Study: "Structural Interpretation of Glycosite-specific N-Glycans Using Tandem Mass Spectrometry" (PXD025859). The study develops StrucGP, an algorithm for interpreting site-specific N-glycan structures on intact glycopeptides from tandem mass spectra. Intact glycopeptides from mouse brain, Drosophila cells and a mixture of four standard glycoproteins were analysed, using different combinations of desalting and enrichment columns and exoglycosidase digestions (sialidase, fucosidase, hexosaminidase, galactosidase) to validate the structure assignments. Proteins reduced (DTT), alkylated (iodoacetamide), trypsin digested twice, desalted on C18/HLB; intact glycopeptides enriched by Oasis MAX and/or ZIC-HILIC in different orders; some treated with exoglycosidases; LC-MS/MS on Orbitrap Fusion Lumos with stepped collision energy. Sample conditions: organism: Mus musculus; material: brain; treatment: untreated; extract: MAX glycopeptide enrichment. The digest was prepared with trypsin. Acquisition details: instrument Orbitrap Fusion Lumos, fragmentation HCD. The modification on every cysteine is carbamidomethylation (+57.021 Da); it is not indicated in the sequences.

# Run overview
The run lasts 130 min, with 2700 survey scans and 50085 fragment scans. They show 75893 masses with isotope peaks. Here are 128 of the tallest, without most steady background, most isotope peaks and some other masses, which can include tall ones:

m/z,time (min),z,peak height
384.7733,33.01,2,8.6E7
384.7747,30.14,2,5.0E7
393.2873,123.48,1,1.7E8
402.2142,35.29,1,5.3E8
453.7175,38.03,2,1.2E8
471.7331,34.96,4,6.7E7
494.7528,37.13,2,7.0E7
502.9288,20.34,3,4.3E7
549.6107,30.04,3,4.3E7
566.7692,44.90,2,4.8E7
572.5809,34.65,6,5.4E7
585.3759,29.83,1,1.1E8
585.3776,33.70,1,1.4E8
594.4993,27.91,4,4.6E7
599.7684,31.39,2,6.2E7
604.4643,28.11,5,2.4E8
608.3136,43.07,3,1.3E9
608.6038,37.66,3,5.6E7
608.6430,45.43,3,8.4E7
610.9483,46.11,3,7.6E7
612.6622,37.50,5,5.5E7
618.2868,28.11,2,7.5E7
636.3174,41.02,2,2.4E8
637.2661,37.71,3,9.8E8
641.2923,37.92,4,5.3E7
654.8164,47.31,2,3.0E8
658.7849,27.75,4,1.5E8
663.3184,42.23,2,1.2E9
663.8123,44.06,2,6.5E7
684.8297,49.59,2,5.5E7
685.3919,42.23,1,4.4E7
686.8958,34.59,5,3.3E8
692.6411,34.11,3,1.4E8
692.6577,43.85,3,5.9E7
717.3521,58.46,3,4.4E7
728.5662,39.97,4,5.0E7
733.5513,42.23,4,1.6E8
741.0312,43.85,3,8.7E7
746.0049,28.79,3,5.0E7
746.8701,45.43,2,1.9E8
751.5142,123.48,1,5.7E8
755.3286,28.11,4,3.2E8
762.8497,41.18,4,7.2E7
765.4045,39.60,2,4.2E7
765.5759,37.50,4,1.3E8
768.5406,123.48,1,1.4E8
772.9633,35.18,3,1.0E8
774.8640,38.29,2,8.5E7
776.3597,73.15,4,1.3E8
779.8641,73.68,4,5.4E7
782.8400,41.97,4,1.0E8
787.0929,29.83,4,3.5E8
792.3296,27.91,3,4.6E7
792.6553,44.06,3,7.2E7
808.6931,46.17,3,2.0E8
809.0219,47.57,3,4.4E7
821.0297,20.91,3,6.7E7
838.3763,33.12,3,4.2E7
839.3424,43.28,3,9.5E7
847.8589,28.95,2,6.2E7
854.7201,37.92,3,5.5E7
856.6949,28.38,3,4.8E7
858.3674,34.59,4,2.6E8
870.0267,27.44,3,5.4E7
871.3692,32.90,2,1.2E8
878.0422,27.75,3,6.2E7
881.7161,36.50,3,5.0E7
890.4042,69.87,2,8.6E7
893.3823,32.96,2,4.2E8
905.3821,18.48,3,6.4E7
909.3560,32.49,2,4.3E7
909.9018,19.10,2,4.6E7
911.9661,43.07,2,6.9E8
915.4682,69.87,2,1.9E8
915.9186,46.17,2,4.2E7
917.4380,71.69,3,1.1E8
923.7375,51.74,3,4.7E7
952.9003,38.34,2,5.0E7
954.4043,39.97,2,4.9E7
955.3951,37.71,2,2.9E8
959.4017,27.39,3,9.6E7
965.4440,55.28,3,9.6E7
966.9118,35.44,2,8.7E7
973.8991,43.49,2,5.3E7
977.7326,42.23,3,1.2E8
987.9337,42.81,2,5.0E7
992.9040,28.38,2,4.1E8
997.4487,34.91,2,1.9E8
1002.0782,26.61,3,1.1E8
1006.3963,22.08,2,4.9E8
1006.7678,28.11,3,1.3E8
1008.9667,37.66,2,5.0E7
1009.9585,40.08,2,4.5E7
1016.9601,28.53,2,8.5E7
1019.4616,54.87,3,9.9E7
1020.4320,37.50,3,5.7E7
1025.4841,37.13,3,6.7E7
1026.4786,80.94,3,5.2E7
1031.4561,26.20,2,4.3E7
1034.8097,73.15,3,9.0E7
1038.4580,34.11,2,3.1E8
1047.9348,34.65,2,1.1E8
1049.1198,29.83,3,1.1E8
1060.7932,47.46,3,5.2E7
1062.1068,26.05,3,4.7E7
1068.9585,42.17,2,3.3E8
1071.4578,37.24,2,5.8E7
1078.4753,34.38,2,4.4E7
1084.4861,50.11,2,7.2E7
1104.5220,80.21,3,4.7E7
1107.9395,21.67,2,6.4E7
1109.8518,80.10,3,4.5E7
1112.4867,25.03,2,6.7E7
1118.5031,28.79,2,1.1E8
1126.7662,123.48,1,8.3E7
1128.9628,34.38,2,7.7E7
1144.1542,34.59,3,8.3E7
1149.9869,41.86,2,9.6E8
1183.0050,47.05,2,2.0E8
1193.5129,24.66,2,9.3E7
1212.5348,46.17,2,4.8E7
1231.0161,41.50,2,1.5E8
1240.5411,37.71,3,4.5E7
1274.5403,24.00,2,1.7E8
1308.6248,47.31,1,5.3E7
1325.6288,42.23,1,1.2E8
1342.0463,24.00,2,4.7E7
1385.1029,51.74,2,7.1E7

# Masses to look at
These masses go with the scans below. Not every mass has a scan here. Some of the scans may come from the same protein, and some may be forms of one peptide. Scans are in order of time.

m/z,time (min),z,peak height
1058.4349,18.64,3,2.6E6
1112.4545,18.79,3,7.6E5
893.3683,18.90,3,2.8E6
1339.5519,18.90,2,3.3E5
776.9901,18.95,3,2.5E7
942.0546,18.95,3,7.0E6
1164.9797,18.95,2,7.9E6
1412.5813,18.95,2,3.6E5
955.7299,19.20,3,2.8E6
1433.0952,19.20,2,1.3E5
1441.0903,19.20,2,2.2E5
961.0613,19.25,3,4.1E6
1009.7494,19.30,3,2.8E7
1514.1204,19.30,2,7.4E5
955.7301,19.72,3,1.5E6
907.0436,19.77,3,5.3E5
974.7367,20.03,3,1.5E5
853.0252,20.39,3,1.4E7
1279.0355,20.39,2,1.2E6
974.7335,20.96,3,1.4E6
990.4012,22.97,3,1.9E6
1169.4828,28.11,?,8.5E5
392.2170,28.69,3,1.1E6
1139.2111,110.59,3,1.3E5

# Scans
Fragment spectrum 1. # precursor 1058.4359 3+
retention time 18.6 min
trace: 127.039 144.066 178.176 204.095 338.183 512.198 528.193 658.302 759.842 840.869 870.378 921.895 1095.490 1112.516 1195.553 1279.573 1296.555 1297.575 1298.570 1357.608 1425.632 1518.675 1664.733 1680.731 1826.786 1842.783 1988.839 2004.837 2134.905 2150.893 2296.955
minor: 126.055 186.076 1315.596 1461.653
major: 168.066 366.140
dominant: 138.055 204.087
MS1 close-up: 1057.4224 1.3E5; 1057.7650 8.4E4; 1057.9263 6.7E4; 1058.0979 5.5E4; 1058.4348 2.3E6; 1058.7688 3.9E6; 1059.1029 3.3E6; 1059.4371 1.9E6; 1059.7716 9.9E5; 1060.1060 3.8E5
Candidates:
- KNASNMEYR carrying about 2061 Da of N-glycan of unsettled composition: good, 90%
From: Neuroplastin (Nptn, P97300)
Marked peaks: 338.183 = y2, 870.378 = y7, 138.055 = ox HexNAc fragment, 144.066 = ox HexNAc fragment, 168.066 = ox HexNAc-2H2O, 186.076 = ox HexNAc-H2O, 204.087 = ox HexNAc, 366.140 = ox HexHexNAc, 512.198 = ox HexHexNAcFuc, 528.193 = ox Hex2HexNAc, 658.302 = Y1++, 759.842 = Y2++, 840.869 = Y3++, 921.895 = Y4++, 1112.516 = Y0, 1315.596 = Y1, 1461.653 = Y1+Fuc, 1518.675 = Y2, 1664.733 = Y2+Fuc, 1680.731 = Y3, 1842.783 = Y4, 2004.837 = Y5

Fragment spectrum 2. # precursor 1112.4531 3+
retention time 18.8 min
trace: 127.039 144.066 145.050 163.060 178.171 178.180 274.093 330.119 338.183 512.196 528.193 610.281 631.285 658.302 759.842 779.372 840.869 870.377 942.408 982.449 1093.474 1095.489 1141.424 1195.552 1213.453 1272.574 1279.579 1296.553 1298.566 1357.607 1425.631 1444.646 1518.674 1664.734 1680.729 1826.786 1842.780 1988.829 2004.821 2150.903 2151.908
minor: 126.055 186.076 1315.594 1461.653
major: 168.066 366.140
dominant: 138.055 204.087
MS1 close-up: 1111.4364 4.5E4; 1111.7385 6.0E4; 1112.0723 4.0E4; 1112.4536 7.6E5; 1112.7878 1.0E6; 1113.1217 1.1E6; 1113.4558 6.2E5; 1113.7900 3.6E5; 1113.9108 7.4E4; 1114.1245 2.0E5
Candidates:
- KNASNMEYR with an N-glycan of about 2223 Da, composition not settled: good, 90%
From: Neuroplastin (Nptn, P97300)
Marked peaks: 338.183 = y2, 870.377 = y7, 138.055 = ox HexNAc fragment, 144.066 = ox HexNAc fragment, 168.066 = ox HexNAc-2H2O, 186.076 = ox HexNAc-H2O, 204.087 = ox HexNAc, 366.140 = ox HexHexNAc, 512.196 = ox HexHexNAcFuc, 528.193 = ox Hex2HexNAc, 658.302 = Y1++, 759.842 = Y2++, 840.869 = Y3++, 1315.594 = Y1, 1461.653 = Y1+Fuc, 1518.674 = Y2, 1664.734 = Y2+Fuc, 1680.729 = Y3, 1842.780 = Y4, 2004.821 = Y5

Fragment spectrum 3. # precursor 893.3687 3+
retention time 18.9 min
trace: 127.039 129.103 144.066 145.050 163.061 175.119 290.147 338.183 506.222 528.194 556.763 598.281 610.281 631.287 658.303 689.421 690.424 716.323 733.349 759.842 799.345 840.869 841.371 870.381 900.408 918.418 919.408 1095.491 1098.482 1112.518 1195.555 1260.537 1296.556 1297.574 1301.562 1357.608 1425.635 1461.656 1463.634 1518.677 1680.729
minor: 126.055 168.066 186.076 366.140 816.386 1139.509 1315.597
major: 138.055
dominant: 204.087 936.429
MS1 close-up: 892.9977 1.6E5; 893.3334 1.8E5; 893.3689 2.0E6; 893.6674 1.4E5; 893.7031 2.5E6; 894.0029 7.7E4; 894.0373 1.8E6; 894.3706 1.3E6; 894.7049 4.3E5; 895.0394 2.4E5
Candidates:
- KN[Glycan:HexNAc3Hex5Fuc1]ASNMEYR: good, 90%
From: Neuroplastin (Nptn, P97300)
Marked peaks: 175.119 = y1, 338.183 = y2, 799.345 = y6, 870.381 = y7, 138.055 = ox HexNAc fragment, 144.066 = ox HexNAc fragment, 168.066 = ox HexNAc-2H2O, 186.076 = ox HexNAc-H2O, 204.087 = ox HexNAc, 366.140 = ox HexHexNAc, 528.194 = ox Hex2HexNAc, 556.763 = Y0++, 658.303 = Y1++, 759.842 = Y2++, 840.869 = Y3++, 1112.518 = Y0, 1315.597 = Y1, 1461.656 = Y1+Fuc, 1518.677 = Y2, 1680.729 = Y3, 841.371 = Y3++ 13C

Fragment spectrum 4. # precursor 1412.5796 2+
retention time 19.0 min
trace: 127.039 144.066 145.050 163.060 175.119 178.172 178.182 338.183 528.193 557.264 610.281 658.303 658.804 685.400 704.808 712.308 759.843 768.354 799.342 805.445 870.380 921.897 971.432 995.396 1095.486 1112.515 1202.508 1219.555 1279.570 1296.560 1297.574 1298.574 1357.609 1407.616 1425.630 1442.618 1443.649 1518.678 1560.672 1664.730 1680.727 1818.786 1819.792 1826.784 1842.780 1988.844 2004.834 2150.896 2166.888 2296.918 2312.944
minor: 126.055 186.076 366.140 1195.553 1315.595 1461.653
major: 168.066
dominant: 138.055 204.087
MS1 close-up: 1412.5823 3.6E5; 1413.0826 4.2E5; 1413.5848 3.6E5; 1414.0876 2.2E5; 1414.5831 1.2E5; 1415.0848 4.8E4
Candidates:
- KNASNMEYR carrying about 1712 Da of N-glycan of unsettled composition: good, 90%
From: Neuroplastin (Nptn, P97300)
Marked peaks: 175.119 = y1, 338.183 = y2, 712.308 = y5, 799.342 = y6, 870.380 = y7, 138.055 = ox HexNAc fragment, 144.066 = ox HexNAc fragment, 168.066 = ox HexNAc-2H2O, 186.076 = ox HexNAc-H2O, 204.087 = ox HexNAc, 366.140 = ox HexHexNAc, 528.193 = ox Hex2HexNAc, 658.303 = Y1++, 759.843 = Y2++, 921.897 = Y4++, 1112.515 = Y0, 1315.595 = Y1, 1461.653 = Y1+Fuc, 1518.678 = Y2, 1664.730 = Y2+Fuc, 1680.727 = Y3, 1842.780 = Y4, 2004.834 = Y5, 658.804 = Y1++ 13C

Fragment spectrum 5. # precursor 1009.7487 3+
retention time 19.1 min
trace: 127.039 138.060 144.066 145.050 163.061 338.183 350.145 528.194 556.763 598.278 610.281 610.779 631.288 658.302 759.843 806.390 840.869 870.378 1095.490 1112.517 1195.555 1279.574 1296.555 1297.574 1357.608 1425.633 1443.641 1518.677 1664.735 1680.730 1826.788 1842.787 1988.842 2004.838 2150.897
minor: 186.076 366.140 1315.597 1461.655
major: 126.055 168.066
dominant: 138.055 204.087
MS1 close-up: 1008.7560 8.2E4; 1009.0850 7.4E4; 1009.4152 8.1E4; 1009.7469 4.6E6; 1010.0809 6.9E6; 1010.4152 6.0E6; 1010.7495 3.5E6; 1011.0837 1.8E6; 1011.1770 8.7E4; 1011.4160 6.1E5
Candidates:
- KNASNMEYR carrying about 1915 Da of N-glycan of unsettled composition: good, 90%
From: Neuroplastin (Nptn, P97300)
Marked peaks: 338.183 = y2, 870.378 = y7, 138.055 = ox HexNAc fragment, 144.066 = ox HexNAc fragment, 168.066 = ox HexNAc-2H2O, 186.076 = ox HexNAc-H2O, 204.087 = ox HexNAc, 366.140 = ox HexHexNAc, 528.194 = ox Hex2HexNAc, 556.763 = Y0++, 658.302 = Y1++, 759.843 = Y2++, 840.869 = Y3++, 1112.517 = Y0, 1315.597 = Y1, 1461.655 = Y1+Fuc, 1518.677 = Y2, 1664.735 = Y2+Fuc, 1680.730 = Y3, 1842.787 = Y4, 2004.838 = Y5

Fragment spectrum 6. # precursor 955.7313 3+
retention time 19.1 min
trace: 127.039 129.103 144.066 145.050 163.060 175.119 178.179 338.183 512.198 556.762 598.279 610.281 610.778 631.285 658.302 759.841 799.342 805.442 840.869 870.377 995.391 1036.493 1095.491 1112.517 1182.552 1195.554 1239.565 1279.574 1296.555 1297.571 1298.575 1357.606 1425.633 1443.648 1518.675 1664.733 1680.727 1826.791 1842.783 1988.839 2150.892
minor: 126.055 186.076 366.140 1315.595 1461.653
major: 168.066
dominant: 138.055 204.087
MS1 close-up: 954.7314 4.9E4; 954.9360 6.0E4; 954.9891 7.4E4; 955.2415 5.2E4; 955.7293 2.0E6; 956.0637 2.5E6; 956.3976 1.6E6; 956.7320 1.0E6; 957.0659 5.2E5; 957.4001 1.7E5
Candidates:
- KNASNMEYR with an N-glycan of about 1753 Da, composition not settled: good, 90%
From: Neuroplastin (Nptn, P97300)
Marked peaks: 175.119 = y1, 338.183 = y2, 799.342 = y6, 870.377 = y7, 138.055 = ox HexNAc fragment, 144.066 = ox HexNAc fragment, 168.066 = ox HexNAc-2H2O, 186.076 = ox HexNAc-H2O, 204.087 = ox HexNAc, 366.140 = ox HexHexNAc, 512.198 = ox HexHexNAcFuc, 556.762 = Y0++, 658.302 = Y1++, 759.841 = Y2++, 840.869 = Y3++, 1112.517 = Y0, 1315.595 = Y1, 1461.653 = Y1+Fuc, 1518.675 = Y2, 1664.733 = Y2+Fuc, 1680.727 = Y3, 1842.783 = Y4

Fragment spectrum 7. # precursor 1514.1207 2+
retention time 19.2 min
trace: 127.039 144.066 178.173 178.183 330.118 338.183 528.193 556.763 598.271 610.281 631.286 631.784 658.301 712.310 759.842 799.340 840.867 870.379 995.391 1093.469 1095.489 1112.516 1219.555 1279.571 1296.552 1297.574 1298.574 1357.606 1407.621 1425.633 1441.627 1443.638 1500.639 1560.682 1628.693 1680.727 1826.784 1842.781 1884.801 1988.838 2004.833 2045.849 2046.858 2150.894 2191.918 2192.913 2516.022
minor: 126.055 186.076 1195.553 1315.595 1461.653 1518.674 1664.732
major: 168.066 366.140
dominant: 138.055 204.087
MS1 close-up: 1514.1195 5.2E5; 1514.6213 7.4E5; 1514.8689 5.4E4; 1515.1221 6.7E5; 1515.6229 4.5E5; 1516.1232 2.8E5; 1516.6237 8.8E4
Candidates:
- KNASNMEYR, glycosylated (about 1915 Da of glycan, composition uncertain): good, 90%
From: Neuroplastin (Nptn, P97300)
Marked peaks: 338.183 = y2, 598.271 = y4, 712.310 = y5, 799.340 = y6, 870.379 = y7, 138.055 = ox HexNAc fragment, 144.066 = ox HexNAc fragment, 168.066 = ox HexNAc-2H2O, 186.076 = ox HexNAc-H2O, 204.087 = ox HexNAc, 366.140 = ox HexHexNAc, 528.193 = ox Hex2HexNAc, 556.763 = Y0++, 658.301 = Y1++, 759.842 = Y2++, 840.867 = Y3++, 1112.516 = Y0, 1315.595 = Y1, 1461.653 = Y1+Fuc, 1518.674 = Y2, 1664.732 = Y2+Fuc, 1680.727 = Y3, 1842.781 = Y4, 2004.833 = Y5

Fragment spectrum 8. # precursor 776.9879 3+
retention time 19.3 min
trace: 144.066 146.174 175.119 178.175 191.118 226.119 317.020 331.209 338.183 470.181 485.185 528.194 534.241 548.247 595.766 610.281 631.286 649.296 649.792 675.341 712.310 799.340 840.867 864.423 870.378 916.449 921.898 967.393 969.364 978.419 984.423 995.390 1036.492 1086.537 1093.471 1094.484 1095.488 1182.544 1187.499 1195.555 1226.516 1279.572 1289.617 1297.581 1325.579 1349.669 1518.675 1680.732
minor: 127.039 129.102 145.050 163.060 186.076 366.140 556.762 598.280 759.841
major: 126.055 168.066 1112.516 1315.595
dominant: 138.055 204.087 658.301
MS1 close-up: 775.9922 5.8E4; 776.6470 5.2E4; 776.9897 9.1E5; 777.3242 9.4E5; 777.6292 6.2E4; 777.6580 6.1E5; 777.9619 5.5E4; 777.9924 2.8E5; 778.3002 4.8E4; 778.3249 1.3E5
Candidates:
- KN[Glycan:HexNAc2Hex5]ASNMEYR: good, 90%
From: Neuroplastin (Nptn, P97300)
Marked peaks: 175.119 = y1, 338.183 = y2, 712.310 = y5, 799.340 = y6, 870.378 = y7, 984.423 = y8, 967.393 = y8-NH3, 226.119 = b2-NH3, 138.055 = ox HexNAc fragment, 144.066 = ox HexNAc fragment, 168.066 = ox HexNAc-2H2O, 186.076 = ox HexNAc-H2O, 204.087 = ox HexNAc, 366.140 = ox HexHexNAc, 528.194 = ox Hex2HexNAc, 556.762 = Y0++, 658.301 = Y1++, 759.841 = Y2++, 840.867 = Y3++, 921.898 = Y4++, 1112.516 = Y0, 1315.595 = Y1, 1518.675 = Y2, 1680.732 = Y3

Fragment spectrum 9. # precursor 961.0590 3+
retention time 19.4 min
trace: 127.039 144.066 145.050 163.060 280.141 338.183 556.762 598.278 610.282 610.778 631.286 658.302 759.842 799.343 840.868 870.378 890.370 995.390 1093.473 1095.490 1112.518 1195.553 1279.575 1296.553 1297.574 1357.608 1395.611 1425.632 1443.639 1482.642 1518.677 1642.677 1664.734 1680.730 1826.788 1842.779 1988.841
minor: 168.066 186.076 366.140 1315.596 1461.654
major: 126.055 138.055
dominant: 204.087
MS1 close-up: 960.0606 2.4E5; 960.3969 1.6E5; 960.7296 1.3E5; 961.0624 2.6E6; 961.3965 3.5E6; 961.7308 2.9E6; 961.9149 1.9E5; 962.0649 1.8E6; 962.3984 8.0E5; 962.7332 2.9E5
Candidates:
- KN[Glycan:HexNAc4Hex5Fuc1]ASNMEYR: good, 90%
From: Neuroplastin (Nptn, P97300)
Marked peaks: 338.183 = y2, 799.343 = y6, 870.378 = y7, 138.055 = ox HexNAc fragment, 144.066 = ox HexNAc fragment, 168.066 = ox HexNAc-2H2O, 186.076 = ox HexNAc-H2O, 204.087 = ox HexNAc, 366.140 = ox HexHexNAc, 556.762 = Y0++, 658.302 = Y1++, 759.842 = Y2++, 840.868 = Y3++, 1112.518 = Y0, 1315.596 = Y1, 1461.654 = Y1+Fuc, 1518.677 = Y2, 1664.734 = Y2+Fuc, 1680.730 = Y3, 1842.779 = Y4

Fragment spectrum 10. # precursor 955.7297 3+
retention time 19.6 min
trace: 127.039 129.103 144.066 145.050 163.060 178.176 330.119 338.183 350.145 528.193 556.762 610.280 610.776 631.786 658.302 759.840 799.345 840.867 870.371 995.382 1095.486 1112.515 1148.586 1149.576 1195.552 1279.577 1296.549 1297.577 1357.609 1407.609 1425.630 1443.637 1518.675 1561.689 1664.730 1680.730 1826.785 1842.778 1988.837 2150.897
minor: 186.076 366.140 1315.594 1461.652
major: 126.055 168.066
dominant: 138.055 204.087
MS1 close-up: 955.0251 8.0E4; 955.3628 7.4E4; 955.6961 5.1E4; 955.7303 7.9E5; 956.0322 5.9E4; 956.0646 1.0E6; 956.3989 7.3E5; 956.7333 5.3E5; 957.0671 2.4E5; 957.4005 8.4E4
Candidates:
- KNASNMEYR, glycosylated (about 1753 Da of glycan, composition uncertain): good, 90%
From: Neuroplastin (Nptn, P97300)
Marked peaks: 338.183 = y2, 799.345 = y6, 870.371 = y7, 138.055 = ox HexNAc fragment, 144.066 = ox HexNAc fragment, 168.066 = ox HexNAc-2H2O, 186.076 = ox HexNAc-H2O, 204.087 = ox HexNAc, 366.140 = ox HexHexNAc, 528.193 = ox Hex2HexNAc, 556.762 = Y0++, 658.302 = Y1++, 759.840 = Y2++, 840.867 = Y3++, 1112.515 = Y0, 1315.594 = Y1, 1461.652 = Y1+Fuc, 1518.675 = Y2, 1664.730 = Y2+Fuc, 1680.730 = Y3, 1842.778 = Y4

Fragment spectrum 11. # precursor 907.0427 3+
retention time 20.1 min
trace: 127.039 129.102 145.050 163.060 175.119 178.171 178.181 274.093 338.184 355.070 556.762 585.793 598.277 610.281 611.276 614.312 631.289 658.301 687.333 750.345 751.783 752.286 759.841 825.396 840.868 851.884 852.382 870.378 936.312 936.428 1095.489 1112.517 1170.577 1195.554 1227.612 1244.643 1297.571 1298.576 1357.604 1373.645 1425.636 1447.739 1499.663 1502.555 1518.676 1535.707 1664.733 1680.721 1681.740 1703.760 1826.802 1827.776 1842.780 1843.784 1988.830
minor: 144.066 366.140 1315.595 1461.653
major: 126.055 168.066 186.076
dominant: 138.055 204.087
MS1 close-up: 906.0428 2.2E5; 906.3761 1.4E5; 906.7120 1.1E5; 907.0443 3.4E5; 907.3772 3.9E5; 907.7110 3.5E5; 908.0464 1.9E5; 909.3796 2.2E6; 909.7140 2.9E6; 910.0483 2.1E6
Candidates:
- KN[Glycan:HexNAc4Hex4Fuc1]ASNMEYR: good, 90%
From: Neuroplastin (Nptn, P97300)
Marked peaks: 175.119 = y1, 338.184 = y2, 598.277 = y4, 870.378 = y7, 852.382 = y7-H2O, 138.055 = ox HexNAc fragment, 144.066 = ox HexNAc fragment, 168.066 = ox HexNAc-2H2O, 186.076 = ox HexNAc-H2O, 204.087 = ox HexNAc, 366.140 = ox HexHexNAc, 556.762 = Y0++, 658.301 = Y1++, 759.841 = Y2++, 840.868 = Y3++, 1112.517 = Y0, 1315.595 = Y1, 1461.653 = Y1+Fuc, 1518.676 = Y2, 1664.733 = Y2+Fuc, 1680.721 = Y3, 1842.780 = Y4, 1843.784 = Y4 13C

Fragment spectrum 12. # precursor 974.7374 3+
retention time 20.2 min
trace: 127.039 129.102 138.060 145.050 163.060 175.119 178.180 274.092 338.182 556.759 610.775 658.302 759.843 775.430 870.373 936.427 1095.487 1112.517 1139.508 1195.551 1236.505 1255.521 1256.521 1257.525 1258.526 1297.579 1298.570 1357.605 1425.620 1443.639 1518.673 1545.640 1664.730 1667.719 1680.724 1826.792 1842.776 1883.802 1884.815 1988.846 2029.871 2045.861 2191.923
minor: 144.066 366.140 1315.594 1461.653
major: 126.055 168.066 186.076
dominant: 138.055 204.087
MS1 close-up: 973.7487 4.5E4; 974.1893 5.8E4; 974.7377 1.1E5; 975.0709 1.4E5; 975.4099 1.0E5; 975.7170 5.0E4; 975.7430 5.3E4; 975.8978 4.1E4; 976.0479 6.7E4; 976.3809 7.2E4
Candidates:
- KN[Glycan:HexNAc5Hex4Fuc1]ASNMEYR: good, 90%
From: Neuroplastin (Nptn, P97300)
Marked peaks: 175.119 = y1, 338.182 = y2, 870.373 = y7, 138.055 = ox HexNAc fragment, 144.066 = ox HexNAc fragment, 168.066 = ox HexNAc-2H2O, 186.076 = ox HexNAc-H2O, 204.087 = ox HexNAc, 366.140 = ox HexHexNAc, 556.759 = Y0++, 658.302 = Y1++, 759.843 = Y2++, 1112.517 = Y0, 1315.594 = Y1, 1461.653 = Y1+Fuc, 1518.673 = Y2, 1664.730 = Y2+Fuc, 1680.724 = Y3, 1842.776 = Y4

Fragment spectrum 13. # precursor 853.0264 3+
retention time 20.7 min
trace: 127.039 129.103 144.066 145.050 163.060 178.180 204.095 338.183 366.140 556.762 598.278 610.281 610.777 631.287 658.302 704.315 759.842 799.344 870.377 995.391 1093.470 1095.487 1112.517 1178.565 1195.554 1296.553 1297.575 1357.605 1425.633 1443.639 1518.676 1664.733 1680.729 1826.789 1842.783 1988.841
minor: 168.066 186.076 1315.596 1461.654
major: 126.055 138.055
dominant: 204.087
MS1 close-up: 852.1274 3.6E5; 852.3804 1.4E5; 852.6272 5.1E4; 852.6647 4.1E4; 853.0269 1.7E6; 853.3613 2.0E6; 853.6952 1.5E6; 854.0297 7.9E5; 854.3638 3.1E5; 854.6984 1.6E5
Candidates:
- KN[Glycan:HexNAc4Hex3Fuc1]ASNMEYR: good, 90%
From: Neuroplastin (Nptn, P97300)
Marked peaks: 338.183 = y2, 799.344 = y6, 870.377 = y7, 138.055 = ox HexNAc fragment, 144.066 = ox HexNAc fragment, 168.066 = ox HexNAc-2H2O, 186.076 = ox HexNAc-H2O, 204.087 = ox HexNAc, 366.140 = ox HexHexNAc, 556.762 = Y0++, 658.302 = Y1++, 759.842 = Y2++, 1112.517 = Y0, 1315.596 = Y1, 1461.654 = Y1+Fuc, 1518.676 = Y2, 1664.733 = Y2+Fuc, 1680.729 = Y3, 1842.783 = Y4

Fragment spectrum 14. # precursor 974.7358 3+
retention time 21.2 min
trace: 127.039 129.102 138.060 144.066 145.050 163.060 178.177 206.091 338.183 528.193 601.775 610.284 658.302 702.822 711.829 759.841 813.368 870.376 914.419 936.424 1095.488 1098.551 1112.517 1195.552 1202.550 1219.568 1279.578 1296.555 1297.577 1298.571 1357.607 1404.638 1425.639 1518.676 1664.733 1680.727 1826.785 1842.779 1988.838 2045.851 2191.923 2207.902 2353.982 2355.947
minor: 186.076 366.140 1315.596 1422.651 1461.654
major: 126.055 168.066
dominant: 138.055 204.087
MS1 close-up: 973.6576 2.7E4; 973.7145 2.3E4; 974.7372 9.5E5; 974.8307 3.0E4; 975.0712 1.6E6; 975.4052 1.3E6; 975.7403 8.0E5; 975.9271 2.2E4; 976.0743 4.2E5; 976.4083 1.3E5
Candidates:
- KN[Glycan:HexNAc5Hex4Fuc1]ASNMEYR: good, 90%
From: Neuroplastin (Nptn, P97300)
Marked peaks: 338.183 = y2, 870.376 = y7, 138.055 = ox HexNAc fragment, 144.066 = ox HexNAc fragment, 168.066 = ox HexNAc-2H2O, 186.076 = ox HexNAc-H2O, 204.087 = ox HexNAc, 366.140 = ox HexHexNAc, 528.193 = ox Hex2HexNAc, 658.302 = Y1++, 759.841 = Y2++, 1112.517 = Y0, 1315.596 = Y1, 1461.654 = Y1+Fuc, 1518.676 = Y2, 1664.733 = Y2+Fuc, 1680.727 = Y3, 1842.779 = Y4

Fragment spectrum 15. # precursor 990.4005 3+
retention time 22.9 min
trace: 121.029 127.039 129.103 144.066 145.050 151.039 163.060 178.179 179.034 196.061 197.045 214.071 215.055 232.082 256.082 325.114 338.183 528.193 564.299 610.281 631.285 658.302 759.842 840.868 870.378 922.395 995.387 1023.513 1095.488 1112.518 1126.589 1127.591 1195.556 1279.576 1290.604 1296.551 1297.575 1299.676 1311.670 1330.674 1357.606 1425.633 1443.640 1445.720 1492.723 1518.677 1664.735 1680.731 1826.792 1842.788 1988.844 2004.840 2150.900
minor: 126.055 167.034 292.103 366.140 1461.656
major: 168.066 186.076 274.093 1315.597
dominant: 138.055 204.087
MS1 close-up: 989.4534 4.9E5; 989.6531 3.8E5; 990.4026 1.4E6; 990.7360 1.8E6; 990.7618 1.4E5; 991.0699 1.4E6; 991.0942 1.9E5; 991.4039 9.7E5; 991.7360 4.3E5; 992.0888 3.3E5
Candidates:
- KN[Glycan:HexNAc3Hex5Fuc1NeuAc1]ASNMEYR: good, 90%
From: Neuroplastin (Nptn, P97300)
Marked peaks: 338.183 = y2, 870.378 = y7, 138.055 = ox HexNAc fragment, 144.066 = ox HexNAc fragment, 168.066 = ox HexNAc-2H2O, 186.076 = ox HexNAc-H2O, 204.087 = ox HexNAc, 274.093 = ox NeuAc-H2O, 292.103 = ox NeuAc, 366.140 = ox HexHexNAc, 528.193 = ox Hex2HexNAc, 658.302 = Y1++, 759.842 = Y2++, 840.868 = Y3++, 1112.518 = Y0, 1315.597 = Y1, 1461.656 = Y1+Fuc, 1518.677 = Y2, 1664.735 = Y2+Fuc, 1680.731 = Y3, 1842.788 = Y4, 2004.840 = Y5

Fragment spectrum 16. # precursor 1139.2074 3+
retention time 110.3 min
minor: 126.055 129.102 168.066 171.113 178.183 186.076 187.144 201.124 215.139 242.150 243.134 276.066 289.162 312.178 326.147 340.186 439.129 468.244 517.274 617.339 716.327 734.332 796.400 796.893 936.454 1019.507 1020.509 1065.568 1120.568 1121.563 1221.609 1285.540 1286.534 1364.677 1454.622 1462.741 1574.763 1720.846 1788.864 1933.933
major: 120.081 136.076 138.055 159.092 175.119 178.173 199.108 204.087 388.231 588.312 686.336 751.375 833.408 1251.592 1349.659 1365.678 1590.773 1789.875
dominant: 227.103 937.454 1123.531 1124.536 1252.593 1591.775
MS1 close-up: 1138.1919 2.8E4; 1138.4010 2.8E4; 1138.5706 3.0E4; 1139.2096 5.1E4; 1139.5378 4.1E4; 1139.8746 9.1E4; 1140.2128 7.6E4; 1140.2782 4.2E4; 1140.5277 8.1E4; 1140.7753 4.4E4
Candidates:
- LTGDAFELYCDVVGSPTPEIQWWYAEVNR: firm, 99%
From: Neuroplastin (Nptn, P97300)
Marked peaks: 175.119 = y1, 289.162 = y2, 388.231 = y3, 517.274 = y4, 588.312 = y5, 751.375 = y6, 937.454 = y7, 1123.531 = y8, 1251.592 = y9, 1364.677 = y10, 1590.773 = y12, 1788.864 = y14, 215.139 = b2, 734.332 = b7, 1285.540 = b11, 716.327 = b7-H2O, 187.144 = a2, 340.186 = internal PEI, 439.129 = internal YCD, 468.244 = internal PEIQ, 120.081 = immonium F, 136.076 = immonium Y, 159.092 = immonium W, 1124.536 = y8 13C, 1252.593 = y9 13C, 1286.534 = b11 13C, 1365.678 = y10 13C, 1789.875 = y14 13C

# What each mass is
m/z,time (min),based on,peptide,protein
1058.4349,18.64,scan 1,KNASNMEYR plus an N-glycan near 2061 Da; its composition is open,Nptn
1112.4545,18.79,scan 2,"KNASNMEYR with an N-glycan of about 2223 Da, composition not settled",Nptn
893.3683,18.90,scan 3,KN[Glycan:HexNAc3Hex5Fuc1]ASNMEYR,Nptn
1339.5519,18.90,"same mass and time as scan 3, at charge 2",KN[Glycan:HexNAc3Hex5Fuc1]ASNMEYR,Nptn
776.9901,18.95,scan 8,KN[Glycan:HexNAc2Hex5]ASNMEYR,Nptn
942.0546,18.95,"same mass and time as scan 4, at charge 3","KNASNMEYR with an N-glycan of about 1712 Da, composition not settled",Nptn
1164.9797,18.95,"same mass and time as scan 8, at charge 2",KN[Glycan:HexNAc2Hex5]ASNMEYR,Nptn
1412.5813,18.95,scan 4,"KNASNMEYR with an N-glycan of about 1712 Da, composition not settled",Nptn
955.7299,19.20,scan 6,"KNASNMEYR with an N-glycan of about 1753 Da, composition not settled",Nptn
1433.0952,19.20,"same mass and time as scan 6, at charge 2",KNASNMEYR carrying about 1753 Da of N-glycan of unsettled composition,Nptn
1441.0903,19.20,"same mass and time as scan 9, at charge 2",KN[Glycan:HexNAc4Hex5Fuc1]ASNMEYR,Nptn
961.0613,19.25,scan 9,KN[Glycan:HexNAc4Hex5Fuc1]ASNMEYR,Nptn
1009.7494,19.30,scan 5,"KNASNMEYR with an N-glycan of about 1915 Da, composition not settled",Nptn
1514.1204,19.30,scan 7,KNASNMEYR carrying about 1915 Da of N-glycan of unsettled composition,Nptn
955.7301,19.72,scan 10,KNASNMEYR plus an N-glycan near 1753 Da; its composition is open,Nptn
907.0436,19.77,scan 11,KN[Glycan:HexNAc4Hex4Fuc1]ASNMEYR,Nptn
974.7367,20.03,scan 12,KN[Glycan:HexNAc5Hex4Fuc1]ASNMEYR,Nptn
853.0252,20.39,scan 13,KN[Glycan:HexNAc4Hex3Fuc1]ASNMEYR,Nptn
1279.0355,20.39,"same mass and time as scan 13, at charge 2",KN[Glycan:HexNAc4Hex3Fuc1]ASNMEYR,Nptn
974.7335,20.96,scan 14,KN[Glycan:HexNAc5Hex4Fuc1]ASNMEYR,Nptn
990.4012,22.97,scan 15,KN[Glycan:HexNAc3Hex5Fuc1NeuAc1]ASNMEYR,Nptn
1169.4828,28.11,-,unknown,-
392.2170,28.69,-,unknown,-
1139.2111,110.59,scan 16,LTGDAFELYCDVVGSPTPEIQWWYAEVNR,Nptn

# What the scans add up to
- Scans 1, 2, 3, 4, 5, 6, 7, 8, 9, 10, 11, 12, 13, 14, 15 and 16: 2 peptides of Neuroplastin (Nptn, P97300). These scans cover residues 43-71 and 195-203 of its 397 residues.